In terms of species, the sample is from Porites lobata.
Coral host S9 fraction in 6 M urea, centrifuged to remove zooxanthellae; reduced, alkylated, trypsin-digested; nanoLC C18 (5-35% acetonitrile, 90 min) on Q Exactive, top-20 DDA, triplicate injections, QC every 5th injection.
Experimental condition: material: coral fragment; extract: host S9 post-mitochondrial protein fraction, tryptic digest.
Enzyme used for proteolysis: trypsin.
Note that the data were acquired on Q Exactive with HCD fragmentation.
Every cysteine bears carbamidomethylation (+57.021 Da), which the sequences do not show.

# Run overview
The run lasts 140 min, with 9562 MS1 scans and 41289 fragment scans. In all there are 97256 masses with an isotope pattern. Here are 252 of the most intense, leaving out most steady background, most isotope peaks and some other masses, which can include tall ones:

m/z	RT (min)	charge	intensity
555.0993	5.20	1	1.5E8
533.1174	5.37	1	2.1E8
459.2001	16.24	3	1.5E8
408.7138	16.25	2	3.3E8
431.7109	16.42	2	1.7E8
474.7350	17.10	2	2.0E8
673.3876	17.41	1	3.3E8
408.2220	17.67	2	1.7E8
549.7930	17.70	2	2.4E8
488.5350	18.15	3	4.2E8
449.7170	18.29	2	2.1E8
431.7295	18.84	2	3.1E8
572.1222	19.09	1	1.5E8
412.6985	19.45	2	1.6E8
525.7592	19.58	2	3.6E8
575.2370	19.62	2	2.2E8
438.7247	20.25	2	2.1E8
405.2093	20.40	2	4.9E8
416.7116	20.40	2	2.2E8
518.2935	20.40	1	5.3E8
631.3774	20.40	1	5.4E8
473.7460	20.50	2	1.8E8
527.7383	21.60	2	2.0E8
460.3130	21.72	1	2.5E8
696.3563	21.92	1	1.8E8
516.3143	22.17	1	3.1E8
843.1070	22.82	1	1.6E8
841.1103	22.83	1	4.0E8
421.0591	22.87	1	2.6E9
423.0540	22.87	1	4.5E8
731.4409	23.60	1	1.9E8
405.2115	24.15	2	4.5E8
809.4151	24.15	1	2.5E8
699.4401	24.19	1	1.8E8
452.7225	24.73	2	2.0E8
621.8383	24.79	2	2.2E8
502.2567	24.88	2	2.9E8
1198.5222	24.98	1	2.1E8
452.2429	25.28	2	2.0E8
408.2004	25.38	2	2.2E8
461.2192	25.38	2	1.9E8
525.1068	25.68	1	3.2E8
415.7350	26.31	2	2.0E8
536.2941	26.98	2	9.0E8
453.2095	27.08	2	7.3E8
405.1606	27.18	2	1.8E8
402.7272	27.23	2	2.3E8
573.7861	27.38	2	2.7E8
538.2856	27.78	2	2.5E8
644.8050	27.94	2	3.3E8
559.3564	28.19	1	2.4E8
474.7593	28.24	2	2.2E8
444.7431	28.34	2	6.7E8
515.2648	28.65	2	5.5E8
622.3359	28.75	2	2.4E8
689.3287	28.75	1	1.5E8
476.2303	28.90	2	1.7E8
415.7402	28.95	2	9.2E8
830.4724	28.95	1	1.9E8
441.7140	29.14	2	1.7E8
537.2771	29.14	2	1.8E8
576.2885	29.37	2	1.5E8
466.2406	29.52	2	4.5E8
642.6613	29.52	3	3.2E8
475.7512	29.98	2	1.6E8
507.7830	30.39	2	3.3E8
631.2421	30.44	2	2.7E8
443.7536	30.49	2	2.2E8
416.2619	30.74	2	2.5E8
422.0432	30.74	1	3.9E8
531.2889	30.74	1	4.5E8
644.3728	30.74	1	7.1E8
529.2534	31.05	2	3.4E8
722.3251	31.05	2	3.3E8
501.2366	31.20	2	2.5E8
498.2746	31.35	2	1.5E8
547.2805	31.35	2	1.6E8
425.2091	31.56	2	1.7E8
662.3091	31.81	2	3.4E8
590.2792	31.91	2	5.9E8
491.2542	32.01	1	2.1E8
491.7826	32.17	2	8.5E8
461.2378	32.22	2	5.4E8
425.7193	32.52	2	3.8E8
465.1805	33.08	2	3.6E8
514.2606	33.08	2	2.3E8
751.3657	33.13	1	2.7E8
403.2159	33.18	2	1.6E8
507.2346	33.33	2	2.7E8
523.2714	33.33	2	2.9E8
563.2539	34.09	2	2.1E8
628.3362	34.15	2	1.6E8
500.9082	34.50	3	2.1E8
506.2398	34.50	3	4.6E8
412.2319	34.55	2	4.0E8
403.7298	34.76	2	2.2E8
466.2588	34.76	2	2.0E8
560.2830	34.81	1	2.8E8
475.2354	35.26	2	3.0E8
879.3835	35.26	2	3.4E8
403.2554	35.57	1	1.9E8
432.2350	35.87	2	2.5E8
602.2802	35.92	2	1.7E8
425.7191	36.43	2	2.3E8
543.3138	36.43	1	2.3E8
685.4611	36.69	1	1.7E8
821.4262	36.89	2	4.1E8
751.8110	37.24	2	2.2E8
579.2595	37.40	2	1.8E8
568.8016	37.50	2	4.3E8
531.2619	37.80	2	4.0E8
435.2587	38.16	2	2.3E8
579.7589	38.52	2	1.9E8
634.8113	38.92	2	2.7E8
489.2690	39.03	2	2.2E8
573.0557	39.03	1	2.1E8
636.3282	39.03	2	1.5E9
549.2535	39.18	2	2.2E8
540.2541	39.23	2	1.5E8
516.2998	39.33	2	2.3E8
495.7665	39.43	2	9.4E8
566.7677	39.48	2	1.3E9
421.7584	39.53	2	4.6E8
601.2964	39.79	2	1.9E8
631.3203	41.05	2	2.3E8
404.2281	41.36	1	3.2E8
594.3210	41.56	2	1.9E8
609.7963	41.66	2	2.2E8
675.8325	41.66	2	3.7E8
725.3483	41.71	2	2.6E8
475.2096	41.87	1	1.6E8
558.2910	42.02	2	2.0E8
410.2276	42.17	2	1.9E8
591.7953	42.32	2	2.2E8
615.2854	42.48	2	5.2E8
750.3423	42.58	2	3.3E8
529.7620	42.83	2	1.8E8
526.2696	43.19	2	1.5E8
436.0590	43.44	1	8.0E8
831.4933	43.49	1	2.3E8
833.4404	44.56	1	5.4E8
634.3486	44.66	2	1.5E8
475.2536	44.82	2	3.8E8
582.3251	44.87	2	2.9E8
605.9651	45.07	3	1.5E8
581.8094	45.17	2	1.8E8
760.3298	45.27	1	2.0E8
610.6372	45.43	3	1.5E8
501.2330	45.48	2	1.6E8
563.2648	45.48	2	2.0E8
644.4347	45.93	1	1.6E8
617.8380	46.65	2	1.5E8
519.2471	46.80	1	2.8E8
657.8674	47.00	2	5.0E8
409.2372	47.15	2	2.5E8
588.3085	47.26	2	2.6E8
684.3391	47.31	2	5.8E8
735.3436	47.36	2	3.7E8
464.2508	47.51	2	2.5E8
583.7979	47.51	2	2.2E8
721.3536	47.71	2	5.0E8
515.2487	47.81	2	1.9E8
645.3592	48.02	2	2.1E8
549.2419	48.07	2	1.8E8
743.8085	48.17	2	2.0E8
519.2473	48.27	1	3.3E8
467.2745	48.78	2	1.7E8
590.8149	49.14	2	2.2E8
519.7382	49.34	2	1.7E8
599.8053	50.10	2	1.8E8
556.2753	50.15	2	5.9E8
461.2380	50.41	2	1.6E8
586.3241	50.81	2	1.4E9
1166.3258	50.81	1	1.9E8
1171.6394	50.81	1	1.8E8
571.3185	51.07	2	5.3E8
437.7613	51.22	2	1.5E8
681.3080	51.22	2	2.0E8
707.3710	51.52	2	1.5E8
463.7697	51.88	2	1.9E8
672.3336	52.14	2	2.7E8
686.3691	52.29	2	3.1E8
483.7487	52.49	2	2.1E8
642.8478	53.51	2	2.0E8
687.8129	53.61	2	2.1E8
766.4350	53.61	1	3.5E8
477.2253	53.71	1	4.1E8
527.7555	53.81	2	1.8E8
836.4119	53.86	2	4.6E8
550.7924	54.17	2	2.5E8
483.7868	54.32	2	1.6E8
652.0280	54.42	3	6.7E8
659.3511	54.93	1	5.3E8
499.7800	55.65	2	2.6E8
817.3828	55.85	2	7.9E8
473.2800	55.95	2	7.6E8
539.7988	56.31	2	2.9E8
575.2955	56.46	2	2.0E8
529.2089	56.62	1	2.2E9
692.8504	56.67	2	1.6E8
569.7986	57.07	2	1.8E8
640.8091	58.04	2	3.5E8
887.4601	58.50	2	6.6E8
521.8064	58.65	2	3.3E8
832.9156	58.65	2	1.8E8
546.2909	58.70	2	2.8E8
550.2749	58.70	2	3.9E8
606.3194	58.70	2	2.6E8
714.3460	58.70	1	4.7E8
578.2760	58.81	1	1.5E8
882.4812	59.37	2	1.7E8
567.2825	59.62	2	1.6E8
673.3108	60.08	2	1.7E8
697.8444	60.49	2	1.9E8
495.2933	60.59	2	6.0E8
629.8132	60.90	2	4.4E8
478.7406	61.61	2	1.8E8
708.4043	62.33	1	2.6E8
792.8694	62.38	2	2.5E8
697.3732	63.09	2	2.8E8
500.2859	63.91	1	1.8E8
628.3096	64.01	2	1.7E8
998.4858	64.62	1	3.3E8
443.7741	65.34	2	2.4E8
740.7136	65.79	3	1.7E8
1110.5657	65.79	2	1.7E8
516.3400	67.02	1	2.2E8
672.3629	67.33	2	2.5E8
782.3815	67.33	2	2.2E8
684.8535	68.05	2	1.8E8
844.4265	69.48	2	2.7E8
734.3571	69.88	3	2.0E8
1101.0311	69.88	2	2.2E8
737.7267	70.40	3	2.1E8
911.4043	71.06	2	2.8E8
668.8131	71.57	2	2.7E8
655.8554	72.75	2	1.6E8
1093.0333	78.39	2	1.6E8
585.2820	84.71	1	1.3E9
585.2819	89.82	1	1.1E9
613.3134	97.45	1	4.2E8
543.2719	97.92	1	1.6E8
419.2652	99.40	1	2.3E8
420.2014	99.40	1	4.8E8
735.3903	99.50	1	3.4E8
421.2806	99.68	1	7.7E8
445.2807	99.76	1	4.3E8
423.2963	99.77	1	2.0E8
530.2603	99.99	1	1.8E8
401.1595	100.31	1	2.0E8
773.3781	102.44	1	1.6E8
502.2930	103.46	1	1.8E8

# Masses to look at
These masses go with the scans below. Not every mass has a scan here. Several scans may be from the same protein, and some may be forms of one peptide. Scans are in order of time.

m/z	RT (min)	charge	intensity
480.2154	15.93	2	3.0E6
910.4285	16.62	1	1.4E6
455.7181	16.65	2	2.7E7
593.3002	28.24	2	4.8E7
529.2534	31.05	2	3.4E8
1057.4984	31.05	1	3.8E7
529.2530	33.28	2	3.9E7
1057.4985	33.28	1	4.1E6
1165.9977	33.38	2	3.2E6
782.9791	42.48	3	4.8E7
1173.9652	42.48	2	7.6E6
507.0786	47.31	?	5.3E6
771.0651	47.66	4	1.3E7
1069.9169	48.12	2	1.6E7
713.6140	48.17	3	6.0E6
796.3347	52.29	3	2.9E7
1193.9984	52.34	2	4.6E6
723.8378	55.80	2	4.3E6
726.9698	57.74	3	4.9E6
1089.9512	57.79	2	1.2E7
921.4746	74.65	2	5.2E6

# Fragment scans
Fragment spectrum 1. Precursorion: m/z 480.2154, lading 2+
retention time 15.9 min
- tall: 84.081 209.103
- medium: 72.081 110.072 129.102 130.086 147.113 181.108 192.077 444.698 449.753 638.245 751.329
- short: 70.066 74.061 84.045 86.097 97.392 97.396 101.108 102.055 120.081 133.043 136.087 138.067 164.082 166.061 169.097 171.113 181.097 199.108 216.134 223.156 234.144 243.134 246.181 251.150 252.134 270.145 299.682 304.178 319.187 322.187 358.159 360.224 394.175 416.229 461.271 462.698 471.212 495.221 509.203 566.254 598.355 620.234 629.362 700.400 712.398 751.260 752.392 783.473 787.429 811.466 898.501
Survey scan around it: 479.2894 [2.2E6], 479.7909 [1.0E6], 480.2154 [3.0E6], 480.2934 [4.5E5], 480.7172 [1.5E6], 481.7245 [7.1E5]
Peptide call: AHLEDCSK, 99%
From: Uncharacterized protein (PLOB_00033923, A0ABN8P3N8)
Ions assigned:
ion	m/z
Imm-E-H2O	84.05
Imm-K-NH3	84.08
Imm-L/I	86.10
Imm-K	101.11
Imm-E	102.06
Imm-H	110.07
y1-H2O	129.10
y1-NH3	130.09
Imm-C(cam)	133.04
y1	147.11
a2	181.11
b2	209.10
y2-H2O	216.13
int. HL-CO	223.16
y2	234.14
int. LE	243.13
int. HL	251.15
b3-H2O	304.18
b3	322.19
int. LED	358.16
y3	394.18
y7++	444.70
parent-H2O++	471.21
int. HLED	495.22
y4	509.20
b5	566.25
y5-H2O	620.23
y5	638.25
y6	751.33

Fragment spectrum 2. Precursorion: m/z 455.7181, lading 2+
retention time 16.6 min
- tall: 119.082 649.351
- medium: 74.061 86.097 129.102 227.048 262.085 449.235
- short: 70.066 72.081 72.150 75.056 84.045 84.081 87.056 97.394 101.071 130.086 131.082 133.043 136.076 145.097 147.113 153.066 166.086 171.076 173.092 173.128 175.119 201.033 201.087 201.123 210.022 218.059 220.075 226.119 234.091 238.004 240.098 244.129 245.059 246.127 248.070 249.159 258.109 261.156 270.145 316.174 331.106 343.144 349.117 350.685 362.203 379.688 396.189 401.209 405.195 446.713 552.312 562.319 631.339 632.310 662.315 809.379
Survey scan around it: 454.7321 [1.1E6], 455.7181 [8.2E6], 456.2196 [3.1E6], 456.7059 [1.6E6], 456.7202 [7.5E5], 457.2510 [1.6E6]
Peptide call: TCSLSTNK, 99%
From: Uncharacterized protein (PLOB_00033923, A0ABN8P3N8)
Ions assigned:
ion	m/z
a1	74.06
Imm-K-NH3	84.08
Imm-L/I	86.10
Imm-N	87.06
y1-H2O	129.10
y1-NH3	130.09
Imm-C(cam)	133.04
y1	147.11
int. SL-CO	173.13
int. SL	201.12
int. CS-CO	220.08
a2	234.09
y2-NH3	244.13
int. CS	248.07
y2	261.16
b2	262.09
y6-H2O++	316.17
b3-H2O	331.11
b3	349.12
y3	362.20
y7-H2O++	396.19
y7++	405.20
parent-H2O++	446.71
y4	449.24
y5	562.32
y6-H2O	631.34
y6	649.35
y7	809.38

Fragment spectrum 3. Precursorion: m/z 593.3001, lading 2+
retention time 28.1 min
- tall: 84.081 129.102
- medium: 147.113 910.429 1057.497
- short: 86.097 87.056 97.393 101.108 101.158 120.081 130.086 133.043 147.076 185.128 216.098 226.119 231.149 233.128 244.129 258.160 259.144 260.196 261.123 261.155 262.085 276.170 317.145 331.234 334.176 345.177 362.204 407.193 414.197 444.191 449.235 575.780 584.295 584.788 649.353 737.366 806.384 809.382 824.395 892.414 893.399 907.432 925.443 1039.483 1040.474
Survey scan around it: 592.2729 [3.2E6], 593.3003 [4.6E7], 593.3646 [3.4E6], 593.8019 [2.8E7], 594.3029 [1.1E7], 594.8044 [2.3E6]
Against scan 2, this peptide measures about 275.16 Da heavier. Recurring here: that scan's y1, y2, y3, y4, y6 and y7.
Peptide call: KFTCSLSTNK, 99%
From: Uncharacterized protein (PLOB_00033923, A0ABN8P3N8)
Ions assigned:
ion	m/z
Imm-K-NH3	84.08
Imm-L/I	86.10
Imm-N	87.06
a1	101.11
Imm-F	120.08
y1-H2O	129.10
y1-NH3	130.09
Imm-C(cam)	133.04
y1	147.11
int. TN	216.10
y2-NH3	244.13
b2-H2O	258.16
b2-NH3	259.14
y2	261.16
int. TC	262.09
b2	276.17
y3-NH3	345.18
y3	362.20
y4	449.24
parent-H2O++	584.30
parent-NH3++	584.79
y6	649.35
b6	737.37
b7-H2O	806.38
y7	809.38
b7	824.40
y8-H2O	892.41
y8-NH3	893.40
b8-H2O	907.43
y8	910.43
b8	925.44
b9	1039.48
y9-NH3	1040.47
y9	1057.50

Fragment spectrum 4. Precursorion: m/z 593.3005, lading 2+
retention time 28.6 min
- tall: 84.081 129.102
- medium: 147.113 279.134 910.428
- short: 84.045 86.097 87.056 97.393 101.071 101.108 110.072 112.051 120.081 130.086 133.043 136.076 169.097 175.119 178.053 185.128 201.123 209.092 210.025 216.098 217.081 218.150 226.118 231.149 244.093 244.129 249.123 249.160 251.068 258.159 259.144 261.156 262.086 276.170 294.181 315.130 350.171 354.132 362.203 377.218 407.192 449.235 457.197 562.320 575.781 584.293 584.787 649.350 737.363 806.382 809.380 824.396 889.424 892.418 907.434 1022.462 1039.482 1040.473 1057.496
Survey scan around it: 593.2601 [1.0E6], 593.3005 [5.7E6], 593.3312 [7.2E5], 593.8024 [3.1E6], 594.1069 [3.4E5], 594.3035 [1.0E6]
Same precursor as scan 3 and at about the same time. Shared peaks include that scan's y1, y2, y3, y4, y6, y7, y8 and y9.
Peptide call: KFTCSLSTNK, 99%
From: Uncharacterized protein (PLOB_00033923, A0ABN8P3N8)
Ions assigned:
ion	m/z
Imm-K-NH3	84.08
Imm-L/I	86.10
Imm-N	87.06
a1	101.11
Imm-F	120.08
y1-H2O	129.10
y1-NH3	130.09
Imm-C(cam)	133.04
y1	147.11
y2-NH3	244.13
b2-H2O	258.16
b2-NH3	259.14
y2	261.16
b2	276.17
y3	362.20
b3	377.22
y4	449.24
y5	562.32
parent-H2O++	584.29
parent-NH3++	584.79
y6	649.35
b6	737.36
b7-H2O	806.38
y7	809.38
b7	824.40
y8-H2O	892.42
b8-H2O	907.43
y8	910.43
b9-NH3	1022.46
b9	1039.48
y9-NH3	1040.47
y9	1057.50

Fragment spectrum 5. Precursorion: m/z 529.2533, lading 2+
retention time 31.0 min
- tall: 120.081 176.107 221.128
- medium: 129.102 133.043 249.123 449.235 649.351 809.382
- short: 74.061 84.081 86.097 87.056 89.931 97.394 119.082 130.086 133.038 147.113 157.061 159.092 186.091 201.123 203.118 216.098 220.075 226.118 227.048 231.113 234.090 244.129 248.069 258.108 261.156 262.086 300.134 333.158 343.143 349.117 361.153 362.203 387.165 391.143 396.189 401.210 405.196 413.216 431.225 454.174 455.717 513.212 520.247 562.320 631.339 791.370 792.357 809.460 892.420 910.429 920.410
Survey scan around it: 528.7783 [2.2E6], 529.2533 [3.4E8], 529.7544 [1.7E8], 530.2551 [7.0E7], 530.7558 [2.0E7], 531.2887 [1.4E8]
Compared with scan 3, this peptide measures about 128.09 Da lighter. Recurring here: scan 3's y1, y2, y3, y4, y6, y7 and y8.
Peptide call: FTCSLSTNK, 99%
From: Uncharacterized protein (PLOB_00033923, A0ABN8P3N8)
Ions assigned:
ion	m/z
Imm-T	74.06
Imm-K-NH3	84.08
Imm-L/I	86.10
Imm-N	87.06
Imm-F	120.08
y1-H2O	129.10
y1-NH3	130.09
Imm-C(cam)	133.04
y1	147.11
int. SL	201.12
int. TN	216.10
int. CS-CO	220.08
a2	221.13
b2-H2O	231.11
int. TC-CO	234.09
y2-NH3	244.13
int. CS	248.07
b2	249.12
y2	261.16
int. TC	262.09
int. CSL-H2O	343.14
int. TCS	349.12
int. CSL	361.15
y3	362.20
b3-H2O	391.14
y7-H2O++	396.19
y7++	405.20
y4-H2O	431.23
y4	449.24
y8++	455.72
parent-H2O++	520.25
y5	562.32
y6-H2O	631.34
y6	649.35
y7-H2O	791.37
y7-NH3	792.36
y7	809.38
y8-H2O	892.42
y8	910.43

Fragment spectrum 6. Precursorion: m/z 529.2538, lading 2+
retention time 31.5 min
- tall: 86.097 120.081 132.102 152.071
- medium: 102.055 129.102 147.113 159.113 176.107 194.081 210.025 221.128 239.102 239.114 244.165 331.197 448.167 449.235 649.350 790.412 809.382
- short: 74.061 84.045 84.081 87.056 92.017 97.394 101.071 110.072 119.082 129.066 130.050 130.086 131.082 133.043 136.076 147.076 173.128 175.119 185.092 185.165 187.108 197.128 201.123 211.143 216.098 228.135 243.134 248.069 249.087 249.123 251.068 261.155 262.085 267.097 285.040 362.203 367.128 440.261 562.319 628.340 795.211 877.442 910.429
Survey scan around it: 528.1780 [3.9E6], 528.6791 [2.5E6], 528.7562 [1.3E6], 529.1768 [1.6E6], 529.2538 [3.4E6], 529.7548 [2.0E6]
The same precursor as scan 5. Recurring here: scan 5's y1, y2, y3, y4, y5, y6, y7 and y8.
Peptide call: FTCSLSTNK, 99%
From: Uncharacterized protein (PLOB_00033923, A0ABN8P3N8)
Ions assigned:
ion	m/z
Imm-T	74.06
Imm-K-NH3	84.08
Imm-L/I	86.10
Imm-N	87.06
Imm-F	120.08
y1-H2O	129.10
y1-NH3	130.09
Imm-C(cam)	133.04
y1	147.11
a2	221.13
b2	249.12
y2	261.16
y3	362.20
y4	449.24
y5	562.32
y6	649.35
y7	809.38
y8	910.43

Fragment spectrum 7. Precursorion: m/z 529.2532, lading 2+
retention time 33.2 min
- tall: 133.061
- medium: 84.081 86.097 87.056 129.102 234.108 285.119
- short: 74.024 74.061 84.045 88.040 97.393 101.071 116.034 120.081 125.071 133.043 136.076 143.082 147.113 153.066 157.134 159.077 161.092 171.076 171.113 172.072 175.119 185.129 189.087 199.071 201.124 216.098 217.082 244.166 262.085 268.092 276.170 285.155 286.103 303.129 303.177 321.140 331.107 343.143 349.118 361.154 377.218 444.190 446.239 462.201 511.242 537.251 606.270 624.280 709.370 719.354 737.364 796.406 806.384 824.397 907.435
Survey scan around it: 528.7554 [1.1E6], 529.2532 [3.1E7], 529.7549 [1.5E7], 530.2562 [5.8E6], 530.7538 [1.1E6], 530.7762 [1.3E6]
Against scan 3, the neutral mass is about 128.09 Da lighter. Recurring here: that scan's b2, b6 and b7. Moved by the same mass: scan 3's y2 to 133.06 (y1 here), y3 to 234.11 (y2 here), y4 to 321.14 (y3 here).
Peptide call: KFTCSLSTN, 99%
From: Uncharacterized protein (PLOB_00033923, A0ABN8P3N8)
Ions assigned:
ion	m/z
Imm-T	74.06
Imm-K-NH3	84.08
Imm-L/I	86.10
Imm-N	87.06
y1-NH3	116.03
Imm-F	120.08
Imm-C(cam)	133.04
y1	133.06
int. ST-CO	161.09
int. ST-H2O	171.08
int. ST	189.09
int. SL	201.12
y2-H2O	216.10
y2-NH3	217.08
y2	234.11
int. TC	262.09
b2	276.17
y3-H2O	303.13
y3	321.14
int. TCS-H2O	331.11
int. CSL-H2O	343.14
int. TCS	349.12
int. CSL	361.15
b3	377.22
int. TCSL	462.20
b4	537.25
b5-H2O	606.27
b5	624.28
a6	709.37
b6-H2O	719.35
b6	737.36
a7	796.41
b7-H2O	806.38
b7	824.40
b8-H2O	907.44

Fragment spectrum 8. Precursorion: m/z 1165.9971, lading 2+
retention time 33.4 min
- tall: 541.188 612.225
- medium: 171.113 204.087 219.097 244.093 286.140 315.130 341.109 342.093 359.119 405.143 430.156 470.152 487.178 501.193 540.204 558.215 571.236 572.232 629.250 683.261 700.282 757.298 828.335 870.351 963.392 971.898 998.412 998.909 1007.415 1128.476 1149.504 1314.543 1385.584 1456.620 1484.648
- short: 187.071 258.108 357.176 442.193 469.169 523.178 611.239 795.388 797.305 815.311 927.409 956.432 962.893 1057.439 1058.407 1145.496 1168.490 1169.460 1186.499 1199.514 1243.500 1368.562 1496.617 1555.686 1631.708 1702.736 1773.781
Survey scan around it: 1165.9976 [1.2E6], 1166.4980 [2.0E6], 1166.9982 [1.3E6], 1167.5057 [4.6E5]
Peptide call: not identified

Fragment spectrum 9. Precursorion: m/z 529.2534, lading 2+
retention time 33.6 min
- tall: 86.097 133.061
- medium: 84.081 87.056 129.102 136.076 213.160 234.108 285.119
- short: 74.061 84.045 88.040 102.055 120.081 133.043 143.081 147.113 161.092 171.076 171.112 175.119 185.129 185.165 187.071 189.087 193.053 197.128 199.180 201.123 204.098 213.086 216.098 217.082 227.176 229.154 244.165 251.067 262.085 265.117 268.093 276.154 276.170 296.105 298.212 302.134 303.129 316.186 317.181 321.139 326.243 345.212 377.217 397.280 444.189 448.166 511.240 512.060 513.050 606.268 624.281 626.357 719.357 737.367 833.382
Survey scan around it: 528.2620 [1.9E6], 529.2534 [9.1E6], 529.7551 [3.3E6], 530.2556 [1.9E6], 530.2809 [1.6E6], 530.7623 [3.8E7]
The same precursor as scan 7 and at about the same time. Shared peaks include that scan's b2, b3, b5, b6, y1, y2 and y3.
Peptide call: KFTCSLSTN, 99%
From: Uncharacterized protein (PLOB_00033923, A0ABN8P3N8)
Ions assigned:
ion	m/z
Imm-T	74.06
Imm-K-NH3	84.08
Imm-L/I	86.10
Imm-N	87.06
Imm-F	120.08
Imm-C(cam)	133.04
y1	133.06
y2-H2O	216.10
y2-NH3	217.08
y2	234.11
b2	276.17
y3-H2O	303.13
y3	321.14
b3	377.22
b5-H2O	606.27
b5	624.28
b6-H2O	719.36
b6	737.37

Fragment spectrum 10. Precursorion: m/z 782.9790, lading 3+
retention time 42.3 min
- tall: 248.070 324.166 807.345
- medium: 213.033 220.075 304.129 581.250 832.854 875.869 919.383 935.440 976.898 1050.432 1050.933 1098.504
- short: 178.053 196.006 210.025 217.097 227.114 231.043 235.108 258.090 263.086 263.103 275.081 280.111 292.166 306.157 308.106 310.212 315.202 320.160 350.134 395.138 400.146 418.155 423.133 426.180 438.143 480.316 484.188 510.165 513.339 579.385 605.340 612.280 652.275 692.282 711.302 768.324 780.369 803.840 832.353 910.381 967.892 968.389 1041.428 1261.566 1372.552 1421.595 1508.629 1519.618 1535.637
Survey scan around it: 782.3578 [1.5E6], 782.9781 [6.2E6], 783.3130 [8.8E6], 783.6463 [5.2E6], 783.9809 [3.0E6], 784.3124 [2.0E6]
Peptide call: SCFDSSGANCYYKPEPCPAH, 99%
From: Uncharacterized protein (PLOB_00033923, A0ABN8P3N8)
Ions assigned:
ion	m/z
a2	220.08
y2	227.11
int. FD-CO	235.11
b2	248.07
int. PC	258.09
int. FD	263.10
int. NC	275.08
int. CF-CO	280.11
int. YK	292.17
y3-H2O	306.16
int. CF	308.11
y3	324.17
int. FDS	350.13
b3	395.14
int. CFD	423.13
int. PCPA	426.18
int. NCY	438.14
int. PEPC	484.19
b4	510.17
y5	581.25
int. PEPCPA	652.28
y6-H2O	692.28
y11++	711.30
y12++	768.32
y13++	803.84
y7	807.35
y14++	832.35
y14++ isotope	832.85
y15++	875.87
y16-H2O++	910.38
y16++	919.38
y8	935.44
y17-H2O++	967.89
y17-NH3++	968.39
y17++	976.90
y18-H2O++	1041.43
y18++	1050.43
y18++ isotope	1050.93
y9	1098.50
y10	1261.57
y11	1421.60
y12	1535.64

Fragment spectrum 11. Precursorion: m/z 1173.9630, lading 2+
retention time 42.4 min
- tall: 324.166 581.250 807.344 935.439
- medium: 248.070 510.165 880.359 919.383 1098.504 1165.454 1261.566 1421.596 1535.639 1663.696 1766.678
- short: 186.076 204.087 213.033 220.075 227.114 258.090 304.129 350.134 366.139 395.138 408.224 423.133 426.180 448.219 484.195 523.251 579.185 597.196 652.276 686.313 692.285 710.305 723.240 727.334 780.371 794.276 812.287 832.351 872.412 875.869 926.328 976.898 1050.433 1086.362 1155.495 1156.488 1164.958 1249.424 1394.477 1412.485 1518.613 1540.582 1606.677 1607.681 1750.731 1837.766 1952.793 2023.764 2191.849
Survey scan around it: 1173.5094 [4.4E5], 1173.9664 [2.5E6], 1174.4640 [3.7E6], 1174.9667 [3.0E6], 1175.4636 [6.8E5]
The same neutral mass as scan 10, at another charge and at about the same time. Recurring here: that scan's y10, y11, y12, y14++, y15++, y16++, y17++ and y18++.
Peptide call: SCFDSSGANCYYKPEPCPAH, 99%
From: Uncharacterized protein (PLOB_00033923, A0ABN8P3N8)
Ions assigned:
ion	m/z
a2	220.08
y2	227.11
b2	248.07
int. PC	258.09
y3	324.17
int. FDS	350.13
b3	395.14
int. CFD	423.13
int. PCPA	426.18
y4	484.20
b4	510.17
b5-H2O	579.19
y5	581.25
b5	597.20
int. PEPCPA	652.28
y6-H2O	692.29
b7-H2O	723.24
b8-H2O	794.28
y7	807.34
b8	812.29
y14++	832.35
y15++	875.87
y16++	919.38
b9	926.33
y8	935.44
y17++	976.90
y18++	1050.43
b10	1086.36
y9	1098.50
parent-H2O++	1164.96
parent-NH3++	1165.45
b11	1249.42
y10	1261.57
b12-H2O	1394.48
b12	1412.49
y11	1421.60
y12-NH3	1518.61
y12	1535.64
b13	1540.58
y13	1606.68
y13 isotope	1607.68
y14	1663.70
y15	1750.73
b15	1766.68
y16	1837.77
y17	1952.79
b17	2023.76
b19	2191.85

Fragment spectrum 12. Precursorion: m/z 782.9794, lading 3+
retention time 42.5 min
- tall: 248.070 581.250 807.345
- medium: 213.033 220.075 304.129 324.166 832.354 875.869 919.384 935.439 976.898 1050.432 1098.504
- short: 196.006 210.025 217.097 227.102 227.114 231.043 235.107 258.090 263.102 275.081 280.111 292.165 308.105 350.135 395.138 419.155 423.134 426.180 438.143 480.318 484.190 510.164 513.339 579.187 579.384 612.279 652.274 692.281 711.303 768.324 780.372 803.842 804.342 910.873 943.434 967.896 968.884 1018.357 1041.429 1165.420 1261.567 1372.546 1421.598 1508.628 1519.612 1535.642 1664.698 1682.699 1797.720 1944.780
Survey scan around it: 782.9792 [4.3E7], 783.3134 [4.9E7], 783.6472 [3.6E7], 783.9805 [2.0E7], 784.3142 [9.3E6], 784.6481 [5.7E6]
Same precursor as scan 10 and at about the same time. Shared peaks include scan 10's y12, y12++, y13++, y14++, y15++, y16++, y17++ and y18++.
Peptide call: SCFDSSGANCYYKPEPCPAH, 99%
From: Uncharacterized protein (PLOB_00033923, A0ABN8P3N8)
Ions assigned:
ion	m/z
a2	220.08
int. PE	227.10
y2	227.11
int. FD-CO	235.11
b2	248.07
int. PC	258.09
int. FD	263.10
int. NC	275.08
int. CF-CO	280.11
int. YK	292.17
int. CF	308.11
y3	324.17
int. FDS	350.14
b3	395.14
int. CFD	423.13
int. PCPA	426.18
int. NCY	438.14
int. PEPC	484.19
b4	510.16
b5-H2O	579.19
y5	581.25
int. PEPCPA	652.27
y6-H2O	692.28
y11++	711.30
y12++	768.32
y13++	803.84
y13++ isotope	804.34
y7	807.35
y14++	832.35
y15++	875.87
y16-NH3++	910.87
y16++	919.38
y8	935.44
y17-H2O++	967.90
y17++	976.90
y18-H2O++	1041.43
y18++	1050.43
y9	1098.50
y10	1261.57
y11	1421.60
y12	1535.64

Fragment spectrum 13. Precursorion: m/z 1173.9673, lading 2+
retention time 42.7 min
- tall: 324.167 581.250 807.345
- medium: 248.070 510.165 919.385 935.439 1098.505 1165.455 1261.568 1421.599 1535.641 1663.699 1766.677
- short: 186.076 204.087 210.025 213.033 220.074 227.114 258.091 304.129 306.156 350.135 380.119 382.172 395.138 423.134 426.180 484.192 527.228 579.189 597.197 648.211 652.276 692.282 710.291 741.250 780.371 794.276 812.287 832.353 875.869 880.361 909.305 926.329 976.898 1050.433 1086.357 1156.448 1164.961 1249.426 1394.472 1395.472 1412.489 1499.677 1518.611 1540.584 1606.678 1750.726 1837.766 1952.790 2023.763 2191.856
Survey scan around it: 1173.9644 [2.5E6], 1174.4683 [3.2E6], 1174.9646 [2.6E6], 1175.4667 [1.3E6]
The same neutral mass as scan 12, at another charge and at about the same time. The peaks in common include that scan's y10, y11, y12, y14++, y15++, y16++, y17++ and y18++.
Peptide call: SCFDSSGANCYYKPEPCPAH, 99%
From: Uncharacterized protein (PLOB_00033923, A0ABN8P3N8)
Ions assigned:
ion	m/z
a2	220.07
y2	227.11
b2	248.07
int. PC	258.09
y3-H2O	306.16
y3	324.17
int. FDS	350.14
b3	395.14
int. CFD	423.13
int. PCPA	426.18
y4	484.19
b4	510.17
b5-H2O	579.19
y5	581.25
b5	597.20
int. PEPCPA	652.28
y6-H2O	692.28
y6	710.29
b7	741.25
b8-H2O	794.28
y7	807.35
b8	812.29
y14++	832.35
y15++	875.87
b9-NH3	909.31
y16++	919.39
b9	926.33
y8	935.44
y17++	976.90
y18++	1050.43
b10	1086.36
y9	1098.51
parent-H2O++	1164.96
parent-NH3++	1165.46
b11	1249.43
y10	1261.57
b12-H2O	1394.47
b12-NH3	1395.47
b12	1412.49
y11	1421.60
y12-NH3	1518.61
y12	1535.64
b13	1540.58
y13	1606.68
y14	1663.70
y15	1750.73
b15	1766.68
y16	1837.77
y17	1952.79
b17	2023.76
b19	2191.86

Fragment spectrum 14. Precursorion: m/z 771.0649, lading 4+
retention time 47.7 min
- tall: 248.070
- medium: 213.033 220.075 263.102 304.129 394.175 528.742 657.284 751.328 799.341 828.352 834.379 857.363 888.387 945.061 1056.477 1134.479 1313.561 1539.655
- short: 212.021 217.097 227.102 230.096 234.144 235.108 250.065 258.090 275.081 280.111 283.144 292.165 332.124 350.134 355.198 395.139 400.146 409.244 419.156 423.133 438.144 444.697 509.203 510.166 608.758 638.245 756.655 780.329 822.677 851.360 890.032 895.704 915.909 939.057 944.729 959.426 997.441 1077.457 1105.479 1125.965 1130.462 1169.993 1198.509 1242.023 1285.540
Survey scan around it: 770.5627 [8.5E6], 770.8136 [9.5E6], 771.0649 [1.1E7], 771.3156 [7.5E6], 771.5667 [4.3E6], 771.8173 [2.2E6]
Peptide call: SCFDSSGANCYYKPEPCPAHLEDCSK as its M+2 isotope, 99%
From: Uncharacterized protein (PLOB_00033923, A0ABN8P3N8)
Ions assigned:
ion	m/z
a2	220.08
int. PE	227.10
int. PC-CO	230.10
y2	234.14
int. FD-CO	235.11
b2	248.07
int. PC	258.09
int. FD	263.10
int. NC	275.08
int. YK	292.17
int. FDS-H2O	332.12
int. FDS	350.13
int. KPE	355.20
y3	394.18
b3	395.14
int. CFD	423.13
int. NCY	438.14
y7++	444.70
y4	509.20
b4	510.17
y9++	528.74
y10++	608.76
y5	638.25
y11++	657.28
y6	751.33
y18+++	756.66
y19+++	780.33
y20+++	799.34
y21+++	828.35
y14++	834.38
y22+++	857.36
y7	888.39
y23+++	895.70
y15++	915.91
y24+++	944.73
y24+++ isotope	945.06
y8	959.43
y16++	997.44
y9	1056.48
y17++	1077.46
y18-NH3++	1125.97
y18++	1134.48
y19++	1169.99
y20++	1198.51
y21++	1242.02
y22++	1285.54
y11	1313.56
y13	1539.66

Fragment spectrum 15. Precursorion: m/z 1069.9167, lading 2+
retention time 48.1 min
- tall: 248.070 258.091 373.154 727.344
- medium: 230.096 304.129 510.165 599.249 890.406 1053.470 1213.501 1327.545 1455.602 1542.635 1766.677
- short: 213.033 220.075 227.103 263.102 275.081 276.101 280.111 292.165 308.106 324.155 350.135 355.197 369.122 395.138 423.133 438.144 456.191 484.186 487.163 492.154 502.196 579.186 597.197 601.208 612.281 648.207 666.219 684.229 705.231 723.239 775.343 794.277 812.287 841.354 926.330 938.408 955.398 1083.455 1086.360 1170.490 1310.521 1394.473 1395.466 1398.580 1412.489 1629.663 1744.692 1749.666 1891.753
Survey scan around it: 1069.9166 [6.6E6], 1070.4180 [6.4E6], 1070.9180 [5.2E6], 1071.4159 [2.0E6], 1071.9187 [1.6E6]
Relative to scan 11, the neutral mass is about 208.09 Da lighter. Recurring here: that scan's b3, b4, b5, b8, b9, b10, b12 and b15. Shifted by that mass: that scan's y4 to 276.10 (y2 here), y5 to 373.15 (y3 here), y7 to 599.25 (y5 here), y8 to 727.34 (y6 here), y9 to 890.41 (y7 here).
Peptide call: SCFDSSGANCYYKPEPCP, 99%
From: Uncharacterized protein (PLOB_00033923, A0ABN8P3N8)
Ions assigned:
ion	m/z
a2	220.08
int. PE	227.10
b2	248.07
y2-H2O	258.09
int. FD	263.10
int. NC	275.08
y2	276.10
int. CF-CO	280.11
int. YK	292.17
int. CF	308.11
int. PEP	324.16
int. FDS	350.14
int. KPE	355.20
y3	373.15
b3	395.14
int. CFD	423.13
int. NCY	438.14
y4-H2O	484.19
int. CYY	487.16
b4-H2O	492.15
y4	502.20
b4	510.17
b5-H2O	579.19
b5	597.20
y5	599.25
int. NCYY	601.21
b6-H2O	666.22
b6	684.23
b7-H2O	723.24
y6	727.34
b8-H2O	794.28
b8	812.29
y7	890.41
b9	926.33
y8	1053.47
b10	1086.36
y9	1213.50
y10-NH3	1310.52
y10	1327.55
b12-H2O	1394.47
b12-NH3	1395.47
y11	1398.58
b12	1412.49
y12	1455.60
y13	1542.64
y14	1629.66
y15	1744.69
b15-NH3	1749.67
b15	1766.68
y16	1891.75

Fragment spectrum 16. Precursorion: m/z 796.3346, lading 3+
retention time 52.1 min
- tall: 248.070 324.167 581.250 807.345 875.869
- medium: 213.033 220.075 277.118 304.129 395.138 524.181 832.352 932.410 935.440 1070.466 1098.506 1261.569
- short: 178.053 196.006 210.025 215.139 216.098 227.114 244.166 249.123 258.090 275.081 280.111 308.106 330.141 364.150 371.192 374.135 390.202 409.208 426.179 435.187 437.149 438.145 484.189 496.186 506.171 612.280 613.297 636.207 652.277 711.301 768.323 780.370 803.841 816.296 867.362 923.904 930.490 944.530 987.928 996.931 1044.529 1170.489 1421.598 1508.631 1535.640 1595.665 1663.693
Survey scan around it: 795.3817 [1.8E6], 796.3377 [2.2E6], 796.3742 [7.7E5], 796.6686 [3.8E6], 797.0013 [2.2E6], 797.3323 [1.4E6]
Peptide call: SCFELSGANCYYKPEPCPAH, 99%
From: Uncharacterized protein (PLOB_00033923, A0ABN8P3N8)
Ions assigned:
ion	m/z
int. SGA	216.10
a2	220.08
y2	227.11
b2	248.07
int. FE-CO	249.12
int. PC	258.09
int. NC	275.08
int. FE	277.12
int. CF-CO	280.11
int. CF	308.11
y3	324.17
int. SGAN	330.14
int. FEL	390.20
b3	395.14
int. PCPA	426.18
int. CFE	437.15
int. NCY	438.15
int. PEPC	484.19
a4	496.19
b4-H2O	506.17
b4	524.18
y5	581.25
int. PEPCPA	652.28
y11++	711.30
y12++	768.32
y13++	803.84
y7	807.35
y14++	832.35
y15-NH3++	867.36
y15++	875.87
y16-NH3++	923.90
y16++	932.41
y8	935.44
y17-H2O++	987.93
y17++	996.93
y18++	1070.47
y9	1098.51
y10	1261.57
y11	1421.60
y12	1535.64
y14	1663.69

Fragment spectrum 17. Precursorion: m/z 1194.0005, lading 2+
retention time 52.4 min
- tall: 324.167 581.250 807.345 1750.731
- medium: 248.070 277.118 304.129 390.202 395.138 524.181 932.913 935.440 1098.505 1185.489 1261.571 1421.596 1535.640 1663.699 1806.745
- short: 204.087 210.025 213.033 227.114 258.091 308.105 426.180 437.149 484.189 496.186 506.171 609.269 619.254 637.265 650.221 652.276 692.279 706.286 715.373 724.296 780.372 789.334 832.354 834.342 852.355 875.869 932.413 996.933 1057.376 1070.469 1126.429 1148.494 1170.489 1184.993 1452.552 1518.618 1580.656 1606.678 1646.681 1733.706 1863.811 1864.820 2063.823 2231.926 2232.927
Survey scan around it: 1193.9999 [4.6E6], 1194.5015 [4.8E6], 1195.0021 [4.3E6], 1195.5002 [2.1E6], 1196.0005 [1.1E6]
Same neutral mass as scan 16, at another charge and at about the same time. Shared peaks include that scan's y11, y12, y14, y14++, y15++, y16++, y17++ and y18++.
Peptide call: SCFELSGANCYYKPEPCPAH, 99%
From: Uncharacterized protein (PLOB_00033923, A0ABN8P3N8)
Ions assigned:
ion	m/z
y2	227.11
b2	248.07
int. PC	258.09
int. FE	277.12
int. CF	308.11
y3	324.17
int. FEL	390.20
b3	395.14
int. PCPA	426.18
int. CFE	437.15
int. PEPC	484.19
a4	496.19
b4-H2O	506.17
b4	524.18
y5	581.25
a5	609.27
b5-H2O	619.25
b5	637.27
int. PEPCPA	652.28
y6-H2O	692.28
b6-H2O	706.29
b6	724.30
y7-H2O	789.33
y7	807.35
y14++	832.35
b8-H2O	834.34
b8	852.36
y15++	875.87
y16++	932.41
y16++ isotope	932.91
y8	935.44
y17++	996.93
y18++	1070.47
y9	1098.51
b10	1126.43
parent-H2O++	1184.99
parent-NH3++	1185.49
y10	1261.57
y11	1421.60
b12	1452.55
y12-NH3	1518.62
y12	1535.64
b13	1580.66
y13	1606.68
y14-NH3	1646.68
y14	1663.70
y15-NH3	1733.71
y15	1750.73
b15	1806.75
y16	1863.81
y16 isotope	1864.82
b17	2063.82
b19	2231.93
b19 isotope	2232.93

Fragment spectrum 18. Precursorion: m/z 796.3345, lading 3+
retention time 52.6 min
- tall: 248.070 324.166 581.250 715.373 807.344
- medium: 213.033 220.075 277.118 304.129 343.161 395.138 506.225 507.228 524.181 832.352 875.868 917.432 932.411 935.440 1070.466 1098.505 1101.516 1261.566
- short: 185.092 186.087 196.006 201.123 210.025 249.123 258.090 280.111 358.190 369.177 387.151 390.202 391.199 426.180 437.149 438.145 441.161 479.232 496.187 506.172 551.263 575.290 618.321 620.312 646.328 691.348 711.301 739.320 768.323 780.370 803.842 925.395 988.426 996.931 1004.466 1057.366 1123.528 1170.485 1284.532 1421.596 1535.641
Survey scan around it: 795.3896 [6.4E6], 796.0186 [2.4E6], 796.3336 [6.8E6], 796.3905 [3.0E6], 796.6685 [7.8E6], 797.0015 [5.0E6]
Same precursor as scan 16 and at about the same time. The peaks in common include scan 16's y12, y12++, y13++, y14++, y15++, y16++, y17++ and y18++.
Peptide call: SCFELSGANCYYKPEPCPAH, 99%
From: Uncharacterized protein (PLOB_00033923, A0ABN8P3N8)
Ions assigned:
ion	m/z
int. AN	186.09
int. LS	201.12
a2	220.08
b2	248.07
int. FE-CO	249.12
int. PC	258.09
int. FE	277.12
y3	324.17
int. FEL	390.20
b3	395.14
int. PCPA	426.18
int. CFE	437.15
int. NCY	438.15
a4	496.19
b4-H2O	506.17
b4	524.18
y5	581.25
y11++	711.30
y12++	768.32
y13++	803.84
y7	807.34
y14++	832.35
y15++	875.87
y8-H2O	917.43
y16++	932.41
y8	935.44
y17-NH3++	988.43
y17++	996.93
y18++	1070.47
y9	1098.51
y10	1261.57
y11	1421.60
y12	1535.64

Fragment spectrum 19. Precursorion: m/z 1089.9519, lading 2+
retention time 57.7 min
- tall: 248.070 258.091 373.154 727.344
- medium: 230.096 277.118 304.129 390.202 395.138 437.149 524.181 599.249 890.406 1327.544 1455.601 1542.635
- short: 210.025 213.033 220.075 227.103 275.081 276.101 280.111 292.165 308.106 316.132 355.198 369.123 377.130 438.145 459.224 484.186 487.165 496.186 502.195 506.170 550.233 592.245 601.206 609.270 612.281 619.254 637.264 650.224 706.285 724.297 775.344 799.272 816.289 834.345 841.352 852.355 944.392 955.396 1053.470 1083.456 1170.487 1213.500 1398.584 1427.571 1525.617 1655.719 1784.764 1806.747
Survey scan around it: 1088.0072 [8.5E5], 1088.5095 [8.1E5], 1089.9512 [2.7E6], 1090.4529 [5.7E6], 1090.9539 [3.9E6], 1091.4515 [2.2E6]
Against scan 18, the neutral mass is about 208.09 Da lighter. Shared peaks include that scan's b2, b3 and b4. Shifted by that mass: that scan's y5 to 373.15 (y3 here), y7 to 599.25 (y5 here), y8 to 727.34 (y6 here), y9 to 890.41 (y7 here), y10 to 1053.47 (y8 here).
Peptide call: SCFELSGANCYYKPEPCP, 99%
From: Uncharacterized protein (PLOB_00033923, A0ABN8P3N8)
Ions assigned:
ion	m/z
a2	220.08
int. PE	227.10
b2	248.07
y2-H2O	258.09
int. NC	275.08
y2	276.10
int. FE	277.12
int. CF-CO	280.11
int. YK	292.17
int. CF	308.11
int. KPE	355.20
y3	373.15
b3-H2O	377.13
int. FEL	390.20
b3	395.14
int. CFE	437.15
int. NCY	438.15
y4-H2O	484.19
int. CYY	487.17
a4	496.19
y4	502.20
b4-H2O	506.17
b4	524.18
int. CFEL	550.23
y5	599.25
int. NCYY	601.21
a5	609.27
b5-H2O	619.25
b5	637.26
b6-H2O	706.29
b6	724.30
y6	727.34
b8-H2O	834.35
b8	852.36
y7	890.41
y8	1053.47
y9	1213.50
y10	1327.54
y11	1398.58
y12	1455.60
y13-NH3	1525.62
y13	1542.64
y14	1655.72
y15	1784.76
b15	1806.75

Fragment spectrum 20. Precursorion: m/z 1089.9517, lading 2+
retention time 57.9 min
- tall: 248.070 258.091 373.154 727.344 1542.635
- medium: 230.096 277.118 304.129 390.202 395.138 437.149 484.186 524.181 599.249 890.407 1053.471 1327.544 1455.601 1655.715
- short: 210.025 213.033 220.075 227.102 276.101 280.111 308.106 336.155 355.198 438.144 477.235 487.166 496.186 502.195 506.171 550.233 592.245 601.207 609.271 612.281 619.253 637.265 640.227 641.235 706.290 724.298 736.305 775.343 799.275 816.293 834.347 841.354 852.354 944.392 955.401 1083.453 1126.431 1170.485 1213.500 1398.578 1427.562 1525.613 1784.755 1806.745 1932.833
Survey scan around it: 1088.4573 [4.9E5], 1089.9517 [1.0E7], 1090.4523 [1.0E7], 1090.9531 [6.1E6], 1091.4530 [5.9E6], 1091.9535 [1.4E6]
The same precursor as scan 19 and at about the same time. Shared peaks include scan 19's y8, y9, y10, y11, y12, y13, y14 and y15.
Peptide call: SCFELSGANCYYKPEPCP, 99%
From: Uncharacterized protein (PLOB_00033923, A0ABN8P3N8)
Ions assigned:
ion	m/z
a2	220.08
int. PE	227.10
b2	248.07
y2-H2O	258.09
y2	276.10
int. FE	277.12
int. CF-CO	280.11
int. CF	308.11
int. KPE	355.20
y3	373.15
int. FEL	390.20
b3	395.14
int. CFE	437.15
int. NCY	438.14
int. FELS	477.24
y4-H2O	484.19
int. CYY	487.17
a4	496.19
y4	502.20
b4-H2O	506.17
b4	524.18
int. CFEL	550.23
y5	599.25
int. NCYY	601.21
a5	609.27
b5-H2O	619.25
b5	637.27
b6-H2O	706.29
b6	724.30
y6	727.34
b8-H2O	834.35
b8	852.35
y7	890.41
y8	1053.47
b10	1126.43
y9	1213.50
y10	1327.54
y11	1398.58
y12	1455.60
y13-NH3	1525.61
y13	1542.64
y14	1655.72
y15	1784.76
b15	1806.75

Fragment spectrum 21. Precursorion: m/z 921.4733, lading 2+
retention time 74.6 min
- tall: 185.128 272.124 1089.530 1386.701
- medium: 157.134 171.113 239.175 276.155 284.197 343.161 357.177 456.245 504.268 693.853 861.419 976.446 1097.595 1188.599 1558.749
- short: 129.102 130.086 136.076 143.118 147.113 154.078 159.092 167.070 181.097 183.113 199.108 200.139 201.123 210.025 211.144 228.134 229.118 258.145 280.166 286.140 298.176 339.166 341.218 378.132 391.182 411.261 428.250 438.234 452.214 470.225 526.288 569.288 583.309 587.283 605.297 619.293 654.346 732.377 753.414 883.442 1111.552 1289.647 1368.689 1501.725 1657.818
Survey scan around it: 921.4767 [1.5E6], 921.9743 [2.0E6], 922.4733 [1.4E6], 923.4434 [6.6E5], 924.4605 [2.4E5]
Peptide call: LAVGDPTVLDELDLDEK, 99%
From: Eukaryotic translation initiation factor 2 subunit 1 (PLOB_00005024, A0ABN8QDG2)
Ions assigned:
ion	m/z
y1-H2O	129.10
y1-NH3	130.09
int. AV-CO	143.12
y1	147.11
a2	157.13
int. AV	171.11
int. PT-H2O	181.10
int. TV-H2O	183.11
b2	185.13
int. PT	199.11
int. TV	201.12
int. AVG	228.13
int. LD	229.12
y2-H2O	258.15
int. VGD	272.12
y2	276.16
int. PTV-H2O	280.17
b3	284.20
int. PTV	298.18
b4	341.22
int. AVGD	343.16
y3	391.18
int. PTVL	411.26
a5	428.25
b5-H2O	438.23
b5	456.25
y4	504.27
int. PTVLD	526.29
y5	619.29
b7	654.35
y12++	693.85
y6	732.38
b8	753.41
y7	861.42
y8	976.45
y9	1089.53
y10	1188.60
y11	1289.65
y12-H2O	1368.69
y12	1386.70
y13	1501.73
y14	1558.75
y15	1657.82

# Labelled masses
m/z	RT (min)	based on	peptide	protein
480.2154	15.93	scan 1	AHLEDCSK	Uncharacterized protein (A0ABN8P3N8)
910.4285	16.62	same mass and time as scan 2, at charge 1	TCSLSTNK	Uncharacterized protein (A0ABN8P3N8)
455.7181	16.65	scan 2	TCSLSTNK	Uncharacterized protein (A0ABN8P3N8)
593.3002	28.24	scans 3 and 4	KFTCSLSTNK	Uncharacterized protein (A0ABN8P3N8)
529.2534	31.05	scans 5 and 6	FTCSLSTNK	Uncharacterized protein (A0ABN8P3N8)
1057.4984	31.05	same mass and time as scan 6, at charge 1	FTCSLSTNK	Uncharacterized protein (A0ABN8P3N8)
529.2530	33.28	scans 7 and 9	KFTCSLSTN	Uncharacterized protein (A0ABN8P3N8)
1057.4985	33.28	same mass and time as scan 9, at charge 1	KFTCSLSTN	Uncharacterized protein (A0ABN8P3N8)
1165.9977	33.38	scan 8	unassigned	-
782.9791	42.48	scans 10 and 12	SCFDSSGANCYYKPEPCPAH	Uncharacterized protein (A0ABN8P3N8)
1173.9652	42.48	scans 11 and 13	SCFDSSGANCYYKPEPCPAH	Uncharacterized protein (A0ABN8P3N8)
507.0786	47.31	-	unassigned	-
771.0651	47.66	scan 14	SCFDSSGANCYYKPEPCPAHLEDCSK as its M+2 isotope	Uncharacterized protein (A0ABN8P3N8)
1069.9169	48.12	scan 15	SCFDSSGANCYYKPEPCP	Uncharacterized protein (A0ABN8P3N8)
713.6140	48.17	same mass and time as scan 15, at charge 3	SCFDSSGANCYYKPEPCP	Uncharacterized protein (A0ABN8P3N8)
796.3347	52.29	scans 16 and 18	SCFELSGANCYYKPEPCPAH	Uncharacterized protein (A0ABN8P3N8)
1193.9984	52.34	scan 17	SCFELSGANCYYKPEPCPAH	Uncharacterized protein (A0ABN8P3N8)
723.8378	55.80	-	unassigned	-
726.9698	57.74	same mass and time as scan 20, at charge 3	SCFELSGANCYYKPEPCP	Uncharacterized protein (A0ABN8P3N8)
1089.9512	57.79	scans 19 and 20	SCFELSGANCYYKPEPCP	Uncharacterized protein (A0ABN8P3N8)
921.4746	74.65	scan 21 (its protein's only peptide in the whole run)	LAVGDPTVLDELDLDEK	Eukaryotic translation initiation factor 2 subunit 1 (A0ABN8QDG2) (rests on one peptide)

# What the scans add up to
- Scans 1, 2, 3, 4, 5, 6, 7, 9, 10, 11, 12, 13, 14, 15, 16, 17, 18, 19 and 20: 10 peptides of Uncharacterized protein (PLOB_00033923, A0ABN8P3N8). These scans cover residues 81-116 and 139-164 of its 235 residues.